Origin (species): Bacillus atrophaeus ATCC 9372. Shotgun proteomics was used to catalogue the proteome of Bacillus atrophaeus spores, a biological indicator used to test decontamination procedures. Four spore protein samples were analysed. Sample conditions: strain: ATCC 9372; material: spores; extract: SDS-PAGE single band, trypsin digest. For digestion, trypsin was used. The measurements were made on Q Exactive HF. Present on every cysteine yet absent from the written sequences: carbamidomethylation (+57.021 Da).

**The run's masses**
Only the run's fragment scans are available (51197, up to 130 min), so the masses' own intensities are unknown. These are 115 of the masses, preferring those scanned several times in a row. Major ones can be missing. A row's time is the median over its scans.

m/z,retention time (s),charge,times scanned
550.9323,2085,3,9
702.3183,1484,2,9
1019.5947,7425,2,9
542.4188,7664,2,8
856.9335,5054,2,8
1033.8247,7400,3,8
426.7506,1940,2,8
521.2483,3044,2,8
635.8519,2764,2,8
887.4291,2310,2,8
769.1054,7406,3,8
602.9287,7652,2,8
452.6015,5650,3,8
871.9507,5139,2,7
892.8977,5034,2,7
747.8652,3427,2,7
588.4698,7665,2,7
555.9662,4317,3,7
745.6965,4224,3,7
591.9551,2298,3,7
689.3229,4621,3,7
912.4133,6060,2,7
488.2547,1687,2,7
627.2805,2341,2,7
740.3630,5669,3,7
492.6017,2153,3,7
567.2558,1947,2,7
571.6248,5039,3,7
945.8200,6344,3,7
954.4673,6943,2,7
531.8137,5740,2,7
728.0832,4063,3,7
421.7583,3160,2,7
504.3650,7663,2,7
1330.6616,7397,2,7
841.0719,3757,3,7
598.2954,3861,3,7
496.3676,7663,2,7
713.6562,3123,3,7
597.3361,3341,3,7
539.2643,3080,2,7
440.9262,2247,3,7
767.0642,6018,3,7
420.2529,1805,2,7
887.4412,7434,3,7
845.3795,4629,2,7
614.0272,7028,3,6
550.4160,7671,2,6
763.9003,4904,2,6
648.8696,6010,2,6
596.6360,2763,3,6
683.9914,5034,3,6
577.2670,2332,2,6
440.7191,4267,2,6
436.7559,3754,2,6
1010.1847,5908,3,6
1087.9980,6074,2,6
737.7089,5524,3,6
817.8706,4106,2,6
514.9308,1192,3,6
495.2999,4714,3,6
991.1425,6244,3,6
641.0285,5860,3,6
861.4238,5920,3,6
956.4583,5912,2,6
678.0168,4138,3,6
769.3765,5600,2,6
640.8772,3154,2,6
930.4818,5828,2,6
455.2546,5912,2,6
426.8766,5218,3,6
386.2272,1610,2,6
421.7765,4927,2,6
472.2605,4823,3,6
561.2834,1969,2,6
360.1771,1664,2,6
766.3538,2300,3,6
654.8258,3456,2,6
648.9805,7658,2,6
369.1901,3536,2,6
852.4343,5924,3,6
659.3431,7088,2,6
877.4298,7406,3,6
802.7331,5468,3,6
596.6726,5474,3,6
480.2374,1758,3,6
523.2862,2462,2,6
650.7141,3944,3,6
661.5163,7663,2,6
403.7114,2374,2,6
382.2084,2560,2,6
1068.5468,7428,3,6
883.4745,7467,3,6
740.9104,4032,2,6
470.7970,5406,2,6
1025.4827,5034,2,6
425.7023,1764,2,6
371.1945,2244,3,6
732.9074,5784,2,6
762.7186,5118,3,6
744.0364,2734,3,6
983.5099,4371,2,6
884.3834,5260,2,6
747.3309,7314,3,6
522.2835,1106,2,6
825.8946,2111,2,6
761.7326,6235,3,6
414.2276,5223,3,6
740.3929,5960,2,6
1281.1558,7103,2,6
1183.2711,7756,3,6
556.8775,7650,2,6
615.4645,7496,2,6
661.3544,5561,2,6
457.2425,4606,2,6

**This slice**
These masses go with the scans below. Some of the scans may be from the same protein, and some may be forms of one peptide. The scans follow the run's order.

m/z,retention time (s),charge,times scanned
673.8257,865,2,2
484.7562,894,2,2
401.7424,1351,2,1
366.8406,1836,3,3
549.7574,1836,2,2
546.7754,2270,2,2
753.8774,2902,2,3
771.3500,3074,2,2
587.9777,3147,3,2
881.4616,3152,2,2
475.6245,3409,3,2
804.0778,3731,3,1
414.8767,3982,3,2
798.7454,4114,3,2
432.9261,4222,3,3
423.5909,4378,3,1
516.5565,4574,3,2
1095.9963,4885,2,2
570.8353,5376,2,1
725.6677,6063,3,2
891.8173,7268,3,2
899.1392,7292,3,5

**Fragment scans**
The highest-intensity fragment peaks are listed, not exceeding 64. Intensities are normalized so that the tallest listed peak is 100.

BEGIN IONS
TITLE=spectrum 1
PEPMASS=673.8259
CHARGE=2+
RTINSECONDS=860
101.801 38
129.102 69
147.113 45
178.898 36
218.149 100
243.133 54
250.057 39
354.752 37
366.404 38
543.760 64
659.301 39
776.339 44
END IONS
Proposed peptides:
* LEEAKENEADAK (90%)
Protein: Trigger factor (tig, A0ABM5LZT8)
Ions assigned: y1 147.11; y2 218.15; y7 776.34; b2 243.13; y1-H2O 129.10; y10-H2O++ 543.76

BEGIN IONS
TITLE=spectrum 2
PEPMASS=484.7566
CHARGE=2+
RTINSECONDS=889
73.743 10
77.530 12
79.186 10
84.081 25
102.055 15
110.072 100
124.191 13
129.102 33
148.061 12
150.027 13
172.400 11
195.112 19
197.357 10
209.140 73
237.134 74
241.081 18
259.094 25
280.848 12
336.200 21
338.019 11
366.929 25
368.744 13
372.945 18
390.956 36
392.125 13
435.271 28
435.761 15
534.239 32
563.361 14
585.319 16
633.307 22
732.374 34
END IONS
Proposed peptides:
* HVVVKEEE (99%)
Protein: Small ribosomal subunit protein bS6 (rpsF, A0ABM5M320)
Ions assigned: y1 148.06; y4 534.24; y5 633.31; y6 732.37; b2 237.13; b3 336.20; b4 435.27; b5 563.36; y2-H2O 259.09; a2 209.14; imm K-NH3 84.08; imm E 102.06; imm H 110.07

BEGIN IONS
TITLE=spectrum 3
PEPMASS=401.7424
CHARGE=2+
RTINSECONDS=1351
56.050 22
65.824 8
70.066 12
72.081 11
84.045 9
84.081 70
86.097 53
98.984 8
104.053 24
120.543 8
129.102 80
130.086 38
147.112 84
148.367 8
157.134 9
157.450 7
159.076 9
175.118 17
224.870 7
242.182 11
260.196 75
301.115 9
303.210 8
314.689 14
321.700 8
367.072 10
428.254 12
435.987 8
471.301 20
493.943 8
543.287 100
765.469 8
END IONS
Proposed peptides:
* ASLRDIK (90%)
* LRSADIK (5%)
The fragments do not clearly separate these candidates.
Protein: ATP synthase gamma chain (atpG, A0ABN3ZGM3)
Ions assigned for the first candidate: y1 147.11; y2 260.20; b2 159.08; b5 543.29; y1-H2O 129.10; y1-NH3 130.09; imm K-NH3 84.08; imm L/I 86.10

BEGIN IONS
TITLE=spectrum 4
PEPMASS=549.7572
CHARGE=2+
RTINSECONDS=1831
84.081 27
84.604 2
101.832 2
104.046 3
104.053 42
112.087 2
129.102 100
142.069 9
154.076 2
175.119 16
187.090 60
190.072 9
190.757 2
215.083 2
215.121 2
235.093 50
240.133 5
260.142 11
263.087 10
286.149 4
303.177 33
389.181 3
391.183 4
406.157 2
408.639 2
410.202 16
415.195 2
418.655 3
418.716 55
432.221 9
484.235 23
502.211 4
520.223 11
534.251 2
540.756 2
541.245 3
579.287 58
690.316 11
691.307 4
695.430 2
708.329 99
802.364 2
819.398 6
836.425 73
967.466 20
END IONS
Proposed peptides:
* MMKEFEQR (99%)
Protein: Trigger factor (tig, A0ABM5LZT8)
Ions assigned: y1 175.12; y2 303.18; y3 432.22; y4 579.29; y5 708.33; y6 836.43; y6++ 418.72; y7 967.47; y7++ 484.24; b2 263.09; b3 391.18; b4 520.22; y2-NH3 286.15; y3-NH3 415.20; y5-H2O 690.32; y5-NH3 691.31; y6-NH3 819.40; y6-NH3++ 410.20; b4-H2O 502.21; a2 235.09; prec-H2O++ 540.76; prec-NH3++ 541.25; int. MK 260.14; int. MKE 389.18; int. EFE 406.16; int. KEFE 534.25; imm K-NH3 84.08; imm M 104.05; imm R-NH3 112.09

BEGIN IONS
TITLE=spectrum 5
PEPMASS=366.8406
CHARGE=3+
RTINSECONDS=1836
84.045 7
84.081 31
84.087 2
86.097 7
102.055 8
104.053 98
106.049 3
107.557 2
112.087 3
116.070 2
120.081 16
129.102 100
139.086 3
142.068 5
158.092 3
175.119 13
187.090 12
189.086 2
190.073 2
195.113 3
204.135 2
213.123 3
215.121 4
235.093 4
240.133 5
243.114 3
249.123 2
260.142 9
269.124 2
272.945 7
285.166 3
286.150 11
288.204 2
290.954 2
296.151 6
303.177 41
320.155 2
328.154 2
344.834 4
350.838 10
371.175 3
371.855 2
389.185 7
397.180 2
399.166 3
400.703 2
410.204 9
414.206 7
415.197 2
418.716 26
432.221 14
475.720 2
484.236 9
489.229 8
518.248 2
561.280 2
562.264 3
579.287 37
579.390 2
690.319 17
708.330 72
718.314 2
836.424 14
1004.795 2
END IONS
Same neutral mass as scan 4, at another charge and at about the same time. The peaks in common include scan 4's y1, y2, y3, y4, y5, y6, y6++ and y7++.
Proposed peptides:
* MMKEFEQR (99%)
Protein: Trigger factor (tig, A0ABM5LZT8)
Ions assigned: y1 175.12; y2 303.18; y3 432.22; y4 579.29; y5 708.33; y6 836.42; y6++ 418.72; y7++ 484.24; y1-NH3 158.09; y2-H2O 285.17; y2-NH3 286.15; y3-H2O 414.21; y3-NH3 415.20; y4-H2O 561.28; y4-NH3 562.26; y5-H2O 690.32; y6-NH3++ 410.20; y7-NH3++ 475.72; b3-H2O++ 187.09; a2 235.09; int. MK 260.14; int. MKE-H2O 371.18; int. MKE 389.19; imm E-H2O 84.05; imm K-NH3 84.08; imm E 102.06; imm M 104.05; imm R-NH3 112.09; imm F 120.08

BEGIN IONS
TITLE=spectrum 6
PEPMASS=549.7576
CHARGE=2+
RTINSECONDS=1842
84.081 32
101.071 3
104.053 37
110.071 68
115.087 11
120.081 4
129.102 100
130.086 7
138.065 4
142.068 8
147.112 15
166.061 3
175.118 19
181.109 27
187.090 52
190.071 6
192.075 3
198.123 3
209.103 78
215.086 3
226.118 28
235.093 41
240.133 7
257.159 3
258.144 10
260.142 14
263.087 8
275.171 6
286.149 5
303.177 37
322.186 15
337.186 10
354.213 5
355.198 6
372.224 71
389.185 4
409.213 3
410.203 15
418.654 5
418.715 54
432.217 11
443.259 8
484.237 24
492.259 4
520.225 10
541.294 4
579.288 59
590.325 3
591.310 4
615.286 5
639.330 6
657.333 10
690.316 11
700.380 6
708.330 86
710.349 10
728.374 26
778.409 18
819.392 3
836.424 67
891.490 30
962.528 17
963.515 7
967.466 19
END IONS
The same neutral mass as scan 5, at another charge and at about the same time. Shared peaks include that scan's y1, y2, y3, y4, y5, y6, y6++ and y7++.
Proposed peptides:
* MMKEFEQR (99%)
Protein: Trigger factor (tig, A0ABM5LZT8)
Ions assigned: y1 175.12; y2 303.18; y3 432.22; y4 579.29; y5 708.33; y6 836.42; y6++ 418.72; y7 967.47; y7++ 484.24; b2 263.09; b4 520.23; y2-NH3 286.15; y5-H2O 690.32; y6-NH3 819.39; y6-NH3++ 410.20; a2 235.09; int. MKE 389.19; imm K-NH3 84.08; imm Q 101.07; imm M 104.05; imm F 120.08
Further peaks fit a co-eluting peptide: HAISTFAPQK (2+, m/z 550.30): y1 147.11; b2 209.10; y2 275.17; b3 322.19; y3 372.22; y4 443.26; y5 590.33; b6 657.33; b7 728.37; y7 778.41; y8 891.49; y9 962.53

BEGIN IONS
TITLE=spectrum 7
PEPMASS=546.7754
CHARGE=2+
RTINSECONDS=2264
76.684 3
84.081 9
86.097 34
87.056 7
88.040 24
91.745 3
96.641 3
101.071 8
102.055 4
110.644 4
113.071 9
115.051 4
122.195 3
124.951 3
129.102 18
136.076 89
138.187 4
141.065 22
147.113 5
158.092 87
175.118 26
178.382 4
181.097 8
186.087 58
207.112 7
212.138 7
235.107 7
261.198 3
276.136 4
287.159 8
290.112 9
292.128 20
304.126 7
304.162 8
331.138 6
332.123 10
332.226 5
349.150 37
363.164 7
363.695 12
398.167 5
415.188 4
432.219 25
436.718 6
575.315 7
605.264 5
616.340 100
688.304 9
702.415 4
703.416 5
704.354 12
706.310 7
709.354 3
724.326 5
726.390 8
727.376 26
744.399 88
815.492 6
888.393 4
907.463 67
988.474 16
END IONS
Proposed peptides:
* NAYQAIQER (99%)
Protein: ATP synthase gamma chain (atpG, A0ABN3ZGM3)
Ions assigned: y1 175.12; y2 304.16; y3 432.22; y5 616.34; y6 744.40; y7 907.46; b2 186.09; b3 349.15; y6-H2O 726.39; y6-NH3 727.38; y6-H2O++ 363.70; b3-H2O 331.14; b3-NH3 332.12; a1 87.06; a2 158.09; int. AY-CO 207.11; int. AY 235.11; int. YQ 292.13; int. AYQ 363.16; imm L/I 86.10; imm Q 101.07; imm E 102.06; imm Y 136.08
Further peaks fit a co-eluting peptide: EAGHDLTVIENEKGK (3+, m/z 547.28): y1 147.11; y3 332.23; y5 575.32; y6 704.35; b7 724.33

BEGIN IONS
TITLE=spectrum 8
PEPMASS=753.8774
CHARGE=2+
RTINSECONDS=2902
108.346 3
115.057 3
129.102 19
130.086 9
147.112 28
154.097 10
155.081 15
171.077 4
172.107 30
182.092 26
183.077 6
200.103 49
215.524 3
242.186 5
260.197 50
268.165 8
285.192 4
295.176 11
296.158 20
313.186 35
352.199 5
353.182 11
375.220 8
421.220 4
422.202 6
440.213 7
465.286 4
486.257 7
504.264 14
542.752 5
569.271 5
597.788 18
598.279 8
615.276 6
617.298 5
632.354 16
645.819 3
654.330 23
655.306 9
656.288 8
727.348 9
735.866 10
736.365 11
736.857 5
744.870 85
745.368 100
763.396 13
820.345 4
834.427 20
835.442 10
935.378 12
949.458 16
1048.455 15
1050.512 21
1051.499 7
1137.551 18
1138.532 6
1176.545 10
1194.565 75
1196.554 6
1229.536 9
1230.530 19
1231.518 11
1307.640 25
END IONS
Proposed peptides:
* QAIGSTDAMKEDLK (99%)
Protein: Trigger factor (tig, A0ABM5LZT8)
Ions assigned: y1 147.11; y2 260.20; y3 375.22; y4 504.26; y5 632.35; y6 763.40; y7 834.43; y8 949.46; y9 1050.51; y10 1137.55; y10++ 569.27; y11 1194.57; y11++ 597.79; y12 1307.64; y12++ 654.33; b2 200.10; b3 313.19; y1-H2O 129.10; y1-NH3 130.09; y2-H2O 242.19; y4-H2O 486.26; y11-H2O 1176.55; y12-NH3++ 645.82; b2-H2O 182.09; b2-NH3 183.08; b3-H2O 295.18; b3-NH3 296.16; b4-H2O 352.20; b4-NH3 353.18; b5-NH3 440.21; b7-H2O 655.31; b7-NH3 656.29; b12-H2O 1229.54; b12-NH3 1230.53; b12-H2O++ 615.28; a2 172.11; a3 285.19; prec-H2O++ 744.87; prec-NH3++ 745.37

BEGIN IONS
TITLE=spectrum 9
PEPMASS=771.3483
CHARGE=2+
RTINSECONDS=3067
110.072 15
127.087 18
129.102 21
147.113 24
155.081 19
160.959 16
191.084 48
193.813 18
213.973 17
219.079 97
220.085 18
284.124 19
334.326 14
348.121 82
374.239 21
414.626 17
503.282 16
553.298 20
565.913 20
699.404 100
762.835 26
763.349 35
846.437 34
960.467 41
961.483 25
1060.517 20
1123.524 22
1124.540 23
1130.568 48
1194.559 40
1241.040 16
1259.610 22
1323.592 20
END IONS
Proposed peptides:
* M[+15.9949]AEAYNM[+15.9949]PVENIK (90%)
Protein: Trigger factor (tig, A0ABM5LZT8)
Ions assigned: y1 147.11; y3 374.24; y4 503.28; y6 699.40; y7 846.44; y8 960.47; y9 1123.52; y10 1194.56; b2 219.08; b3 348.12; y1-H2O 129.10; b2-CH4SO 155.08; b3-CH4SO 284.12; a2 191.08; prec-NH3++ 762.84; int. PVENI 553.30

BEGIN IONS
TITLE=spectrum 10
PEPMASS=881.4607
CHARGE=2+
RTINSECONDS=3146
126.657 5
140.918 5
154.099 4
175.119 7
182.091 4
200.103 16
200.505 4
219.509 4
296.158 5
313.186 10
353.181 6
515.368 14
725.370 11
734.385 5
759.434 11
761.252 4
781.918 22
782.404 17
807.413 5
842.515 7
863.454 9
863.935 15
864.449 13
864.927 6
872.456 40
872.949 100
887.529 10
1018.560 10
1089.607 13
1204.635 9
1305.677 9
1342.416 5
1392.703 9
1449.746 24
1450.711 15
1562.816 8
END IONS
Compared with scan 8, this peptide measures about 255.17 Da heavier. Shared peaks include scan 8's b2 and b3. Moved by the same mass: that scan's y2 to 515.37 (y4 here), y4 to 759.43 (y6 here), y5 to 887.53 (y7 here), y6 to 1018.56 (y8 here), y7 to 1089.61 (y9 here).
Proposed peptides:
* QAIGSTDAMKEDLKVR (99%)
Protein: Trigger factor (tig, A0ABM5LZT8)
Ions assigned: y1 175.12; y4 515.37; y6 759.43; y7 887.53; y8 1018.56; y9 1089.61; y10 1204.64; y11 1305.68; y12 1392.70; y13 1449.75; y13++ 725.37; y14 1562.82; y14++ 781.92; b2 200.10; b3 313.19; b2-H2O 182.09; b3-NH3 296.16; b4-NH3 353.18; prec-H2O++ 872.46; prec-NH3++ 872.95

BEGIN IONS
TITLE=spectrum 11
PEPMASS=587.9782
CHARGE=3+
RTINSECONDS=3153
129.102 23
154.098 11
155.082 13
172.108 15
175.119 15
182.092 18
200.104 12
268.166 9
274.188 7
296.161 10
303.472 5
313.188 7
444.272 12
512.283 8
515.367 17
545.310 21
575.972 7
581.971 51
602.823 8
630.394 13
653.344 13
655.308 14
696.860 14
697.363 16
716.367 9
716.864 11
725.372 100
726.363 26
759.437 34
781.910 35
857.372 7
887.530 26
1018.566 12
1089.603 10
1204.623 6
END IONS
The same neutral mass as scan 10, at another charge and at about the same time. Recurring here: scan 10's y4, y6, y7, y8, y9, y10, y13++ and y14++.
Proposed peptides:
* QAIGSTDAMKEDLKVR (99%)
Protein: Trigger factor (tig, A0ABM5LZT8)
Ions assigned: y1 175.12; y2 274.19; y4 515.37; y5 630.39; y6 759.44; y7 887.53; y7++ 444.27; y8 1018.57; y9 1089.60; y9++ 545.31; y10 1204.62; y10++ 602.82; y11++ 653.34; y12++ 696.86; y13++ 725.37; y14++ 781.91; b2 200.10; b3 313.19; y13-H2O++ 716.37; y13-NH3++ 716.86; b2-H2O 182.09; b3-NH3 296.16; b7-H2O 655.31; b9-H2O 857.37; a2 172.11; prec-H2O+++ 581.97; y12++ isotope 697.36

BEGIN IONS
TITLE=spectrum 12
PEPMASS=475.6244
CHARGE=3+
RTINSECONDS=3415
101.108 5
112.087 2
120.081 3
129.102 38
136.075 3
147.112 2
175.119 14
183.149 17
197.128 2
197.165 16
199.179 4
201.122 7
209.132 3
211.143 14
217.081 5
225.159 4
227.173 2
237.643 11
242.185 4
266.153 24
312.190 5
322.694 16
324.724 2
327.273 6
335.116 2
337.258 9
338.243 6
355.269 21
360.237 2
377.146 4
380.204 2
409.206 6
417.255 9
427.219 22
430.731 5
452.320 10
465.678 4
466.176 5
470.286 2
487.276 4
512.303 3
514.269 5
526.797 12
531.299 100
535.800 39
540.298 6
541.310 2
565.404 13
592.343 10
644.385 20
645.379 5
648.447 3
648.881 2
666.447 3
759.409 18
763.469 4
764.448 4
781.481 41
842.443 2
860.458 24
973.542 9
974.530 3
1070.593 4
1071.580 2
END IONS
Proposed peptides:
* KLLPLTDLGGGGKR (99%)
Protein: ATP synthase gamma chain (atpG, A0ABN3ZGM3)
Ions assigned: y1 175.12; y3 360.24; y4 417.26; y4++ 209.13; y5++ 237.64; y6 531.30; y6++ 266.15; y7 644.39; y7++ 322.69; y8 759.41; y8++ 380.20; y9 860.46; y9++ 430.73; y10 973.54; y10++ 487.28; y11 1070.59; y11++ 535.80; y12++ 592.34; y13++ 648.88; b2 242.19; b3 355.27; b4 452.32; b5 565.40; b6 666.45; b7 781.48; y6-NH3 514.27; y9-H2O 842.44; y11-H2O++ 526.80; b2-NH3 225.16; b3-H2O 337.26; b3-NH3 338.24; b6-H2O 648.45; b6-H2O++ 324.72; b7-H2O 763.47; b7-NH3 764.45; a1 101.11; a3 327.27; int. LP-CO 183.15; int. LL-CO 199.18; int. LP 211.14; int. TD 217.08; int. LL 227.17; int. PLT 312.19; int. PLTD 427.22; int. PLTDL 540.30; imm R-NH3 112.09

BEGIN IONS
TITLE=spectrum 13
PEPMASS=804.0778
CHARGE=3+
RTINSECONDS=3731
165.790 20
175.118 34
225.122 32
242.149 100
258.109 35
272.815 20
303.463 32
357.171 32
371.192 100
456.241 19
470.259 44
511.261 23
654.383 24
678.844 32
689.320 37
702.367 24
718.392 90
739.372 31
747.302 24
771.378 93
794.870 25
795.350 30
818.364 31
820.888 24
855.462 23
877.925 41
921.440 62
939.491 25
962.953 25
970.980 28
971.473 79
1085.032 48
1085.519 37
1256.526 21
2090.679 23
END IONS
Proposed peptides:
* IQEVVSNVGQGSGSVNHPM[+15.9949]LVSR (90%)
Protein: ATP synthase gamma chain (atpG, A0ABN3ZGM3)
Ions assigned: y1 175.12; y6 718.39; y7 855.46; y13++ 678.84; y15++ 771.38; y17++ 877.93; y18++ 921.44; y19++ 970.98; y21++ 1085.03; b2 242.15; b3 371.19; b4 470.26; y15-CH4SO++ 739.37; b2-NH3 225.12; int. QE 258.11; int. QEVV 456.24

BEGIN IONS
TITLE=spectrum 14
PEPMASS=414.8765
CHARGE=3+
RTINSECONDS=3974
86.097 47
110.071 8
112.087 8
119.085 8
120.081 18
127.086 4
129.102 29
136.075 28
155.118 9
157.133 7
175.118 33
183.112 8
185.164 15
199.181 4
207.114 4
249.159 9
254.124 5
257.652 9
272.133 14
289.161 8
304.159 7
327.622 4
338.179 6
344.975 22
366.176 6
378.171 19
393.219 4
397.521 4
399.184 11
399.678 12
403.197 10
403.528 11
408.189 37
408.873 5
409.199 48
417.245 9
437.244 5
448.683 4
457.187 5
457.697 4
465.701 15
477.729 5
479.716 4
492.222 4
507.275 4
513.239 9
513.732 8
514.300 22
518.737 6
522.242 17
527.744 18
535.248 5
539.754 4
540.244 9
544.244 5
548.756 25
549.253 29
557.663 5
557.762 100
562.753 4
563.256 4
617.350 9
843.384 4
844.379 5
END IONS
Proposed peptides:
* KAIDFLVENR with a calcium ion in place of two protons (+37.947 Da); the site is not settled (90%)
Protein: Trigger factor (tig, A0ABM5LZT8)
Ions assigned: y1 175.12; y2 289.16; y6++ 408.19; y7++ 465.70; y8++ 522.24; y9++ 557.76; b8++ 477.73; y2-NH3 272.13; y6-H2O++ 399.18; y6-NH3++ 399.68; y7-NH3++ 457.19; y8-H2O++ 513.24; y8-NH3++ 513.73; y9-H2O++ 548.76; y9-NH3++ 549.25; b2-NH3 183.11; prec-H2O+++ 408.87; prec-NH3+++ 409.20; imm L/I 86.10; imm R-NH3 112.09; imm F 120.08

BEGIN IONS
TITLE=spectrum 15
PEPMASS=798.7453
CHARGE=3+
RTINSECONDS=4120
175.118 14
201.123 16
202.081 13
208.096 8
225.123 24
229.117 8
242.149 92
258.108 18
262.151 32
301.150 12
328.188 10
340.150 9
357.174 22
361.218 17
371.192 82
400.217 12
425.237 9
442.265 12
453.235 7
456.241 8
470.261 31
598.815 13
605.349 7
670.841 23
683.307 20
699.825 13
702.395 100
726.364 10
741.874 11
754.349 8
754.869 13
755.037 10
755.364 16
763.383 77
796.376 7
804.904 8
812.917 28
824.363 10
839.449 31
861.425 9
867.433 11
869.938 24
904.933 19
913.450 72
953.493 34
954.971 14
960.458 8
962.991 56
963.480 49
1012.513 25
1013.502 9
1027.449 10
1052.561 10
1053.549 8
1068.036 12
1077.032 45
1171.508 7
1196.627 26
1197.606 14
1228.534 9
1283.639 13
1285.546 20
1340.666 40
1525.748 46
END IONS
Relative to scan 13, the neutral mass is about 16.00 Da lighter. The peaks in common include that scan's b2, b3, b4 and y1. Moved by the same mass, divided by the ion's charge: scan 13's y6 to 702.40, y7 to 839.45, y13++ to 670.84, y15++ to 763.38, y17++ to 869.94.
Proposed peptides:
* IQEVVSNVGQGSGSVNHPMLVSR (99%)
Protein: ATP synthase gamma chain (atpG, A0ABN3ZGM3)
Ions assigned: y1 175.12; y2 262.15; y3 361.22; y5 605.35; y6 702.40; y7 839.45; y8 953.49; y9 1052.56; y11 1196.63; y11++ 598.82; y12 1283.64; y13 1340.67; y13++ 670.84; y15 1525.75; y15++ 763.38; y16++ 812.92; y17++ 869.94; y18++ 913.45; y19++ 962.99; y20++ 1012.51; y21++ 1077.03; b2 242.15; b3 371.19; b4 470.26; y14-NH3++ 726.36; y15-NH3++ 754.87; y17-NH3++ 861.43; y18-NH3++ 904.93; y21-H2O++ 1068.04; b2-NH3 225.12; b4-NH3 453.24; a4 442.27; prec++ 1197.61; int. EV-CO 201.12; int. SN 202.08; int. EV 229.12; int. QE 258.11; int. VSN 301.15; int. EVV 328.19; int. QEV 357.17; int. VVSN 400.22; int. QEVV 456.24; y15-NH3++ isotope 755.36

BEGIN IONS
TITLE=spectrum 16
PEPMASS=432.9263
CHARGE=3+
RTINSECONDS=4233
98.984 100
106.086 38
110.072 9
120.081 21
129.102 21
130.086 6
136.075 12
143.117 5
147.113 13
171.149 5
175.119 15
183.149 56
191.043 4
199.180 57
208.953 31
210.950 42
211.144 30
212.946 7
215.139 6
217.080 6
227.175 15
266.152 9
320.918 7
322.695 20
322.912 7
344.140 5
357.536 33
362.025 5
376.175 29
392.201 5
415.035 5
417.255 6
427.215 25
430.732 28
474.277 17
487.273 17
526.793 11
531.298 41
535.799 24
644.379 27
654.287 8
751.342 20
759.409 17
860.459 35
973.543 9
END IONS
Relative to scan 12, this peptide measures about 128.09 Da lighter. Recurring here: scan 12's y7, y7++, y8, y9, y9++, y10, y10++ and y11++. Shifted by that mass: that scan's b3 to 227.18 (b2 here).
Proposed peptides:
* LLPLTDLGGGGKR (99%)
Protein: ATP synthase gamma chain (atpG, A0ABN3ZGM3)
Ions assigned: y1 175.12; y4 417.26; y5 474.28; y6 531.30; y6++ 266.15; y7 644.38; y7++ 322.70; y8 759.41; y9 860.46; y9++ 430.73; y10 973.54; y10++ 487.27; y11++ 535.80; y11+++ 357.54; b2 227.18; y11-H2O++ 526.79; a2 199.18; int. PLTD 427.22

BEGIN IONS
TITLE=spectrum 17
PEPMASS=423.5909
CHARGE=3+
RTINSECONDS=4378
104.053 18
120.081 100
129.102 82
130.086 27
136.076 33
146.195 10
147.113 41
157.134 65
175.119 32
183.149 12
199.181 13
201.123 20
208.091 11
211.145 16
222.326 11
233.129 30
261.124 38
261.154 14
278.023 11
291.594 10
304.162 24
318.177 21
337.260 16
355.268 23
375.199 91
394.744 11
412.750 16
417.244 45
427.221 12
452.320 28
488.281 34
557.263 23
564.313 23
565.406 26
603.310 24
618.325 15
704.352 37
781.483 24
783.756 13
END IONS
Against scan 12, this peptide measures about 156.10 Da lighter. Shared peaks include that scan's b3, b4, b5 and b7. Moved by the same mass: scan 12's y4 to 261.15 (y3 here), y6 to 375.20 (y5 here), y7 to 488.28 (y6 here), y8 to 603.31 (y7 here), y9 to 704.35 (y8 here).
Proposed peptides:
* KLLPLTDLGGGGK (99%)
Protein: ATP synthase gamma chain (atpG, A0ABN3ZGM3)
Ions assigned: y1 147.11; y3 261.15; y4 318.18; y5 375.20; y6 488.28; y7 603.31; y8 704.35; b3 355.27; b4 452.32; b5 565.41; b7 781.48; y1-H2O 129.10; y1-NH3 130.09; b3-H2O 337.26; int. PLTD 427.22

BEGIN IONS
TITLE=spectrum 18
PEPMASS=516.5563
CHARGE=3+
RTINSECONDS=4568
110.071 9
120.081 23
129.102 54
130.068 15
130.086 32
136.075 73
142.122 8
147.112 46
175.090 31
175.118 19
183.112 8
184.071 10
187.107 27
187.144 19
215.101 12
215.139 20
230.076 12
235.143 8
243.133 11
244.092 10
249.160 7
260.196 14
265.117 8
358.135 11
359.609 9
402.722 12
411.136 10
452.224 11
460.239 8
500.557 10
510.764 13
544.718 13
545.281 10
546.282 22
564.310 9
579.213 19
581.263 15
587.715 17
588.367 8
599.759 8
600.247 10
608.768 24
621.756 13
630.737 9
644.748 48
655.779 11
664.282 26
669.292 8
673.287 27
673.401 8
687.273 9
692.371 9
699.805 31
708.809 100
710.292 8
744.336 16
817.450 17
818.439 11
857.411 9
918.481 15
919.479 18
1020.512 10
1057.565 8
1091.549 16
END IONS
Proposed peptides:
* MAEAYNMPVENIK + a calcium ion in place of two protons (+37.947 Da) (site open) (40%)
* something else (60%)
Protein: Trigger factor (tig, A0ABM5LZT8), if the peptide is right
Ions assigned: y1 147.11; y2 260.20; y10++ 608.77; y11++ 673.29; y12++ 708.81; y1-H2O 129.10; y1-NH3 130.09; y10-H2O++ 599.76; y11-H2O++ 664.28; y12-H2O++ 699.81; a2 175.09; imm Y 136.08

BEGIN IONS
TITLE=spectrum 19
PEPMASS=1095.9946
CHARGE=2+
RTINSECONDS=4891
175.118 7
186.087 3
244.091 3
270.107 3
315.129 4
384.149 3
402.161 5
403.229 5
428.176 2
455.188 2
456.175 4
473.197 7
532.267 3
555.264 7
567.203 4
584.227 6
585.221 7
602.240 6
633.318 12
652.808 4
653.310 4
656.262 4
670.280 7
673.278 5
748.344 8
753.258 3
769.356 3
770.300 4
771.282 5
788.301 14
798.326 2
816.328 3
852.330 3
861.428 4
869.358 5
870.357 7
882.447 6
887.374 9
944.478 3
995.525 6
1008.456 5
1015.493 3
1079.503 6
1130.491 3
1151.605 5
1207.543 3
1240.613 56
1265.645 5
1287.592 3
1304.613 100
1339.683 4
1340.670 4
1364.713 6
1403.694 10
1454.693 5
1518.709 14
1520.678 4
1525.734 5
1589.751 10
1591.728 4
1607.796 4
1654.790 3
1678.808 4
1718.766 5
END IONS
Proposed peptides:
* ASENAEADVPQAM[+15.9949]IDTELDR (99%)
Protein: Trigger factor (tig, A0ABM5LZT8)
Ions assigned: y1 175.12; y3 403.23; y4 532.27; y5 633.32; y6 748.34; y7 861.43; y8 1008.46; y9 1079.50; y10 1207.54; y11 1304.61; y11++ 652.81; y12 1403.69; y13 1518.71; y14 1589.75; y15 1718.77; b4 402.16; b5 473.20; b6 602.24; b7 673.28; b8 788.30; b9 887.37; y11-CH4SO 1240.61; y11-NH3 1287.59; y12-CH4SO 1339.68; y14-CH4SO 1525.73; y15-CH4SO 1654.79; b3-H2O 270.11; b4-H2O 384.15; b5-H2O 455.19; b5-NH3 456.18; b6-H2O 584.23; b6-NH3 585.22; b8-H2O 770.30; b8-NH3 771.28; b9-H2O 869.36; b9-NH3 870.36; int. NA 186.09; int. EN 244.09; int. ENA 315.13; y11++ isotope 653.31

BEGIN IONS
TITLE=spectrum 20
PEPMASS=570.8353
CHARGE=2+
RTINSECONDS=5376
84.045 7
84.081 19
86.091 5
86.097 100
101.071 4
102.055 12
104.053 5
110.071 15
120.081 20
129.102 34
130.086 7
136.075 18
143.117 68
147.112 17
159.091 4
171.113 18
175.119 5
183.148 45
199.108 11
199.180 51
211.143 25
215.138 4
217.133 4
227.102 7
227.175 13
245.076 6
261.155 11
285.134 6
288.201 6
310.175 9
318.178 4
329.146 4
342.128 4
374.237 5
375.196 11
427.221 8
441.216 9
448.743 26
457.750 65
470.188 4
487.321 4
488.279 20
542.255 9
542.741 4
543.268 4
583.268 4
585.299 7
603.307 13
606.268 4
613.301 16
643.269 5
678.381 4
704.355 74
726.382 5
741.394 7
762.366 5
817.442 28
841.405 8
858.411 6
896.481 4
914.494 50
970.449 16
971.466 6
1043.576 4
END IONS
Compared with scan 17, the neutral mass is about 128.09 Da lighter. Shared peaks include scan 17's y1, y3, y4, y5, y6, y7 and y8. Shifted by that mass: that scan's b3 to 227.18 (b2 here).
Proposed peptides:
* LLPLTDLGGGGK (99%)
Protein: ATP synthase gamma chain (atpG, A0ABN3ZGM3)
Ions assigned: y1 147.11; y3 261.16; y4 318.18; y5 375.20; y6 488.28; y7 603.31; y8 704.36; y9 817.44; y10 914.49; y10++ 457.75; b2 227.18; y1-H2O 129.10; y1-NH3 130.09; y7-H2O 585.30; y10-H2O 896.48; y10-H2O++ 448.74; a2 199.18; int. LP-CO 183.15; int. LP 211.14; int. LT 215.14; int. PLTD 427.22; imm K-NH3 84.08; imm L/I 86.10
Further peaks fit a co-eluting peptide: GIEDIATMYK (2+, m/z 570.78): b2 171.11; y2 310.18; y3 441.22; y5 613.30; y6 726.38; y7 841.41; y8 970.45

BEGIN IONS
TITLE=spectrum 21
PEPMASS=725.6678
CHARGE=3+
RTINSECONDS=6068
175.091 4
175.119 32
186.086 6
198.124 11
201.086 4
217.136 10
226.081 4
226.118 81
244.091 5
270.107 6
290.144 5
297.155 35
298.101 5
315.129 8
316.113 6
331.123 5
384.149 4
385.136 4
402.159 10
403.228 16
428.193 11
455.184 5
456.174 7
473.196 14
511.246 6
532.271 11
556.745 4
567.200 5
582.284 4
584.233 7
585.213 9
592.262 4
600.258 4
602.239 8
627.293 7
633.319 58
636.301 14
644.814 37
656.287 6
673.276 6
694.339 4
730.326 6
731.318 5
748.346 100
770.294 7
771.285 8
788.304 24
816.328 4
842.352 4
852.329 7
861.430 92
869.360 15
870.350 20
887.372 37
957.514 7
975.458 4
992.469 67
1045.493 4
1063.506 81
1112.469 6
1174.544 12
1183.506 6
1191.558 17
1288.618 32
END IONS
Relative to scan 19, this peptide measures about 15.99 Da lighter. The peaks in common include that scan's b8, b9, y1, y3, y4, y5, y6 and y7. Shifted by that mass, divided by the ion's charge: scan 19's y8 to 992.47, y9 to 1063.51, y10 to 1191.56, y11 to 1288.62, y11++ to 644.81.
Proposed peptides:
* ASENAEADVPQAMIDTELDR (99%)
Protein: Trigger factor (tig, A0ABM5LZT8)
Ions assigned: y1 175.12; y2 290.14; y3 403.23; y4 532.27; y5 633.32; y6 748.35; y7 861.43; y8 992.47; y9 1063.51; y10 1191.56; y11 1288.62; y11++ 644.81; y12++ 694.34; b4 402.16; b5 473.20; b6 602.24; b7 673.28; b8 788.30; b9 887.37; b12 1183.51; y6-H2O 730.33; y6-NH3 731.32; y9-H2O 1045.49; y10-NH3 1174.54; y11-NH3++ 636.30; b3-H2O 270.11; b4-H2O 384.15; b4-NH3 385.14; b5-H2O 455.18; b5-NH3 456.17; b6-H2O 584.23; b6-NH3 585.21; b8-H2O 770.29; b8-NH3 771.29; b9-H2O 869.36; b9-NH3 870.35; int. NA 186.09; int. PQ-CO 198.12; int. AE 201.09; int. EN-H2O 226.08; int. PQ 226.12; int. EN 244.09; int. PQA 297.16; int. EAD-H2O 298.10; int. ENA 315.13; int. EAD 316.11; int. SEN 331.12; int. PQAM 428.19

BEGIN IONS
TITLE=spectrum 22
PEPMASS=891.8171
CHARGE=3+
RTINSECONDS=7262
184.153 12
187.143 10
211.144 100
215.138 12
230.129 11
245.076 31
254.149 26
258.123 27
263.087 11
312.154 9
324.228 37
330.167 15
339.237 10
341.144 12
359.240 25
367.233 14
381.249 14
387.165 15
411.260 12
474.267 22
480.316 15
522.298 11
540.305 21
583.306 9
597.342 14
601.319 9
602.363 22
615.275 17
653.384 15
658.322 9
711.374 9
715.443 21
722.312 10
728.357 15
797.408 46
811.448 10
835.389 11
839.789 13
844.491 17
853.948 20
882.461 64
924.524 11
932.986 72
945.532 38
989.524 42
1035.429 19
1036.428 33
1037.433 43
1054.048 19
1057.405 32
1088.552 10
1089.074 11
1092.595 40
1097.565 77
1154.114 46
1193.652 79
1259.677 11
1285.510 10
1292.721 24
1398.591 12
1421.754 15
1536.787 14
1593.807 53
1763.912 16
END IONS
Proposed peptides:
* GVPIISELTGLGDEVTFTEIKDLAR (99%)
Protein: ATP synthase gamma chain (atpG, A0ABN3ZGM3)
Ions assigned: y3 359.24; y4 474.27; y5 602.36; y6 715.44; y7 844.49; y8 945.53; y9 1092.60; y10 1193.65; y11 1292.72; y12 1421.75; y13 1536.79; y14 1593.81; y14++ 797.41; y15++ 853.95; y16 1763.91; y16++ 882.46; y17++ 932.99; y18++ 989.52; y19++ 1054.05; y20++ 1097.57; y21++ 1154.11; y23+++ 839.79; b3 254.15; b4 367.23; b5 480.32; y20-H2O++ 1088.55; a4 339.24; int. LT-CO 187.14; int. PI 211.14; int. LT 215.14; int. DE 245.08; int. ISE-H2O 312.15; int. PII 324.23; int. ISE 330.17; int. PIIS 411.26; int. PIISE 540.31; int. PIISEL 653.38

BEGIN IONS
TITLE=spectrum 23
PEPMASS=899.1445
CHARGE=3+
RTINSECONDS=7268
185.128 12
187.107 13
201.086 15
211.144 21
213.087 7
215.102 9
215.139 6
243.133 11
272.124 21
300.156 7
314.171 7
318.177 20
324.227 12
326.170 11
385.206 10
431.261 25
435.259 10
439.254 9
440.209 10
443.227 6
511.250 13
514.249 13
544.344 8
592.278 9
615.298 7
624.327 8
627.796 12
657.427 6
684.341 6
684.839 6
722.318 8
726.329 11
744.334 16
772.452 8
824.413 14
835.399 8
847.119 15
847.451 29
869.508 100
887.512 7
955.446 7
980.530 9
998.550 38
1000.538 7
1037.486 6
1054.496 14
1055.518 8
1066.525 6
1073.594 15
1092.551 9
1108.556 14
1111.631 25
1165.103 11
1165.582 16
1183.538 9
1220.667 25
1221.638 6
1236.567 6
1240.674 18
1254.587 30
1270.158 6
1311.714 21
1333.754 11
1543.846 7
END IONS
Proposed peptides:
* GVPIISELTGLGDEVTFTEIKDLAR, carrying a sodium ion in place of a proton (+21.982 Da) at an undetermined site (40%)
* something else (60%)
Protein: ATP synthase gamma chain (atpG, A0ABN3ZGM3), if the peptide is right
Ions assigned: y18++ 1000.54; y20++ 1108.56; y21++ 1165.10; y22++ 1221.64; y23++ 1270.16

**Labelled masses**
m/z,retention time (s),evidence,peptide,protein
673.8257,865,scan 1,LEEAKENEADAK,tig
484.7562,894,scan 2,HVVVKEEE,rpsF
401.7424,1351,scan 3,ASLRDIK,atpG
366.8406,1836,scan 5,MMKEFEQR,tig
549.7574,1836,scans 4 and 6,MMKEFEQR,tig
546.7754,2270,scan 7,NAYQAIQER,atpG
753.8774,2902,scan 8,QAIGSTDAMKEDLK,tig
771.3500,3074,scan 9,M[+15.9949]AEAYNM[+15.9949]PVENIK,tig
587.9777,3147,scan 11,QAIGSTDAMKEDLKVR,tig
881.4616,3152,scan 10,QAIGSTDAMKEDLKVR,tig
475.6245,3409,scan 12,KLLPLTDLGGGGKR,atpG
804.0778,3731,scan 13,IQEVVSNVGQGSGSVNHPM[+15.9949]LVSR,atpG
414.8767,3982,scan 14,"KAIDFLVENR and a calcium ion in place of two protons (+37.947 Da), position not fixed by the fragments",tig
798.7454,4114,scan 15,IQEVVSNVGQGSGSVNHPMLVSR,atpG
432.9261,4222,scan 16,LLPLTDLGGGGKR,atpG
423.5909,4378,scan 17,KLLPLTDLGGGGK,atpG
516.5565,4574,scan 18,MAEAYNMPVENIK + a calcium ion in place of two protons (+37.947 Da) (site open) (only a guess),"tig, if the peptide is right"
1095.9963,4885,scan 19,ASENAEADVPQAM[+15.9949]IDTELDR,tig
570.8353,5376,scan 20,LLPLTDLGGGGK,atpG
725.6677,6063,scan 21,ASENAEADVPQAMIDTELDR,tig
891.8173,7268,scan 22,GVPIISELTGLGDEVTFTEIKDLAR,atpG
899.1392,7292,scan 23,"GVPIISELTGLGDEVTFTEIKDLAR plus a sodium ion in place of a proton (+21.982 Da), site not determined (only a guess)","atpG, if the peptide is right"

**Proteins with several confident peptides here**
- Scans 1, 4, 5, 6, 8, 9, 10, 11, 14, 19 and 21: 7 peptides of Trigger factor (tig, A0ABM5LZT8). These scans cover residues 276-287, 296-323 and 386-424 of its 424 residues. Scan 18 may belong here too.
- Scans 3, 7, 12, 13, 15, 16, 17, 20 and 22: 8 peptides of ATP synthase gamma chain (atpG, A0ABN3ZGM3). These scans cover residues 2-8, 49-71, 98-106, 130-154 and 187-200 of its 286 residues. Scan 23 may belong here too.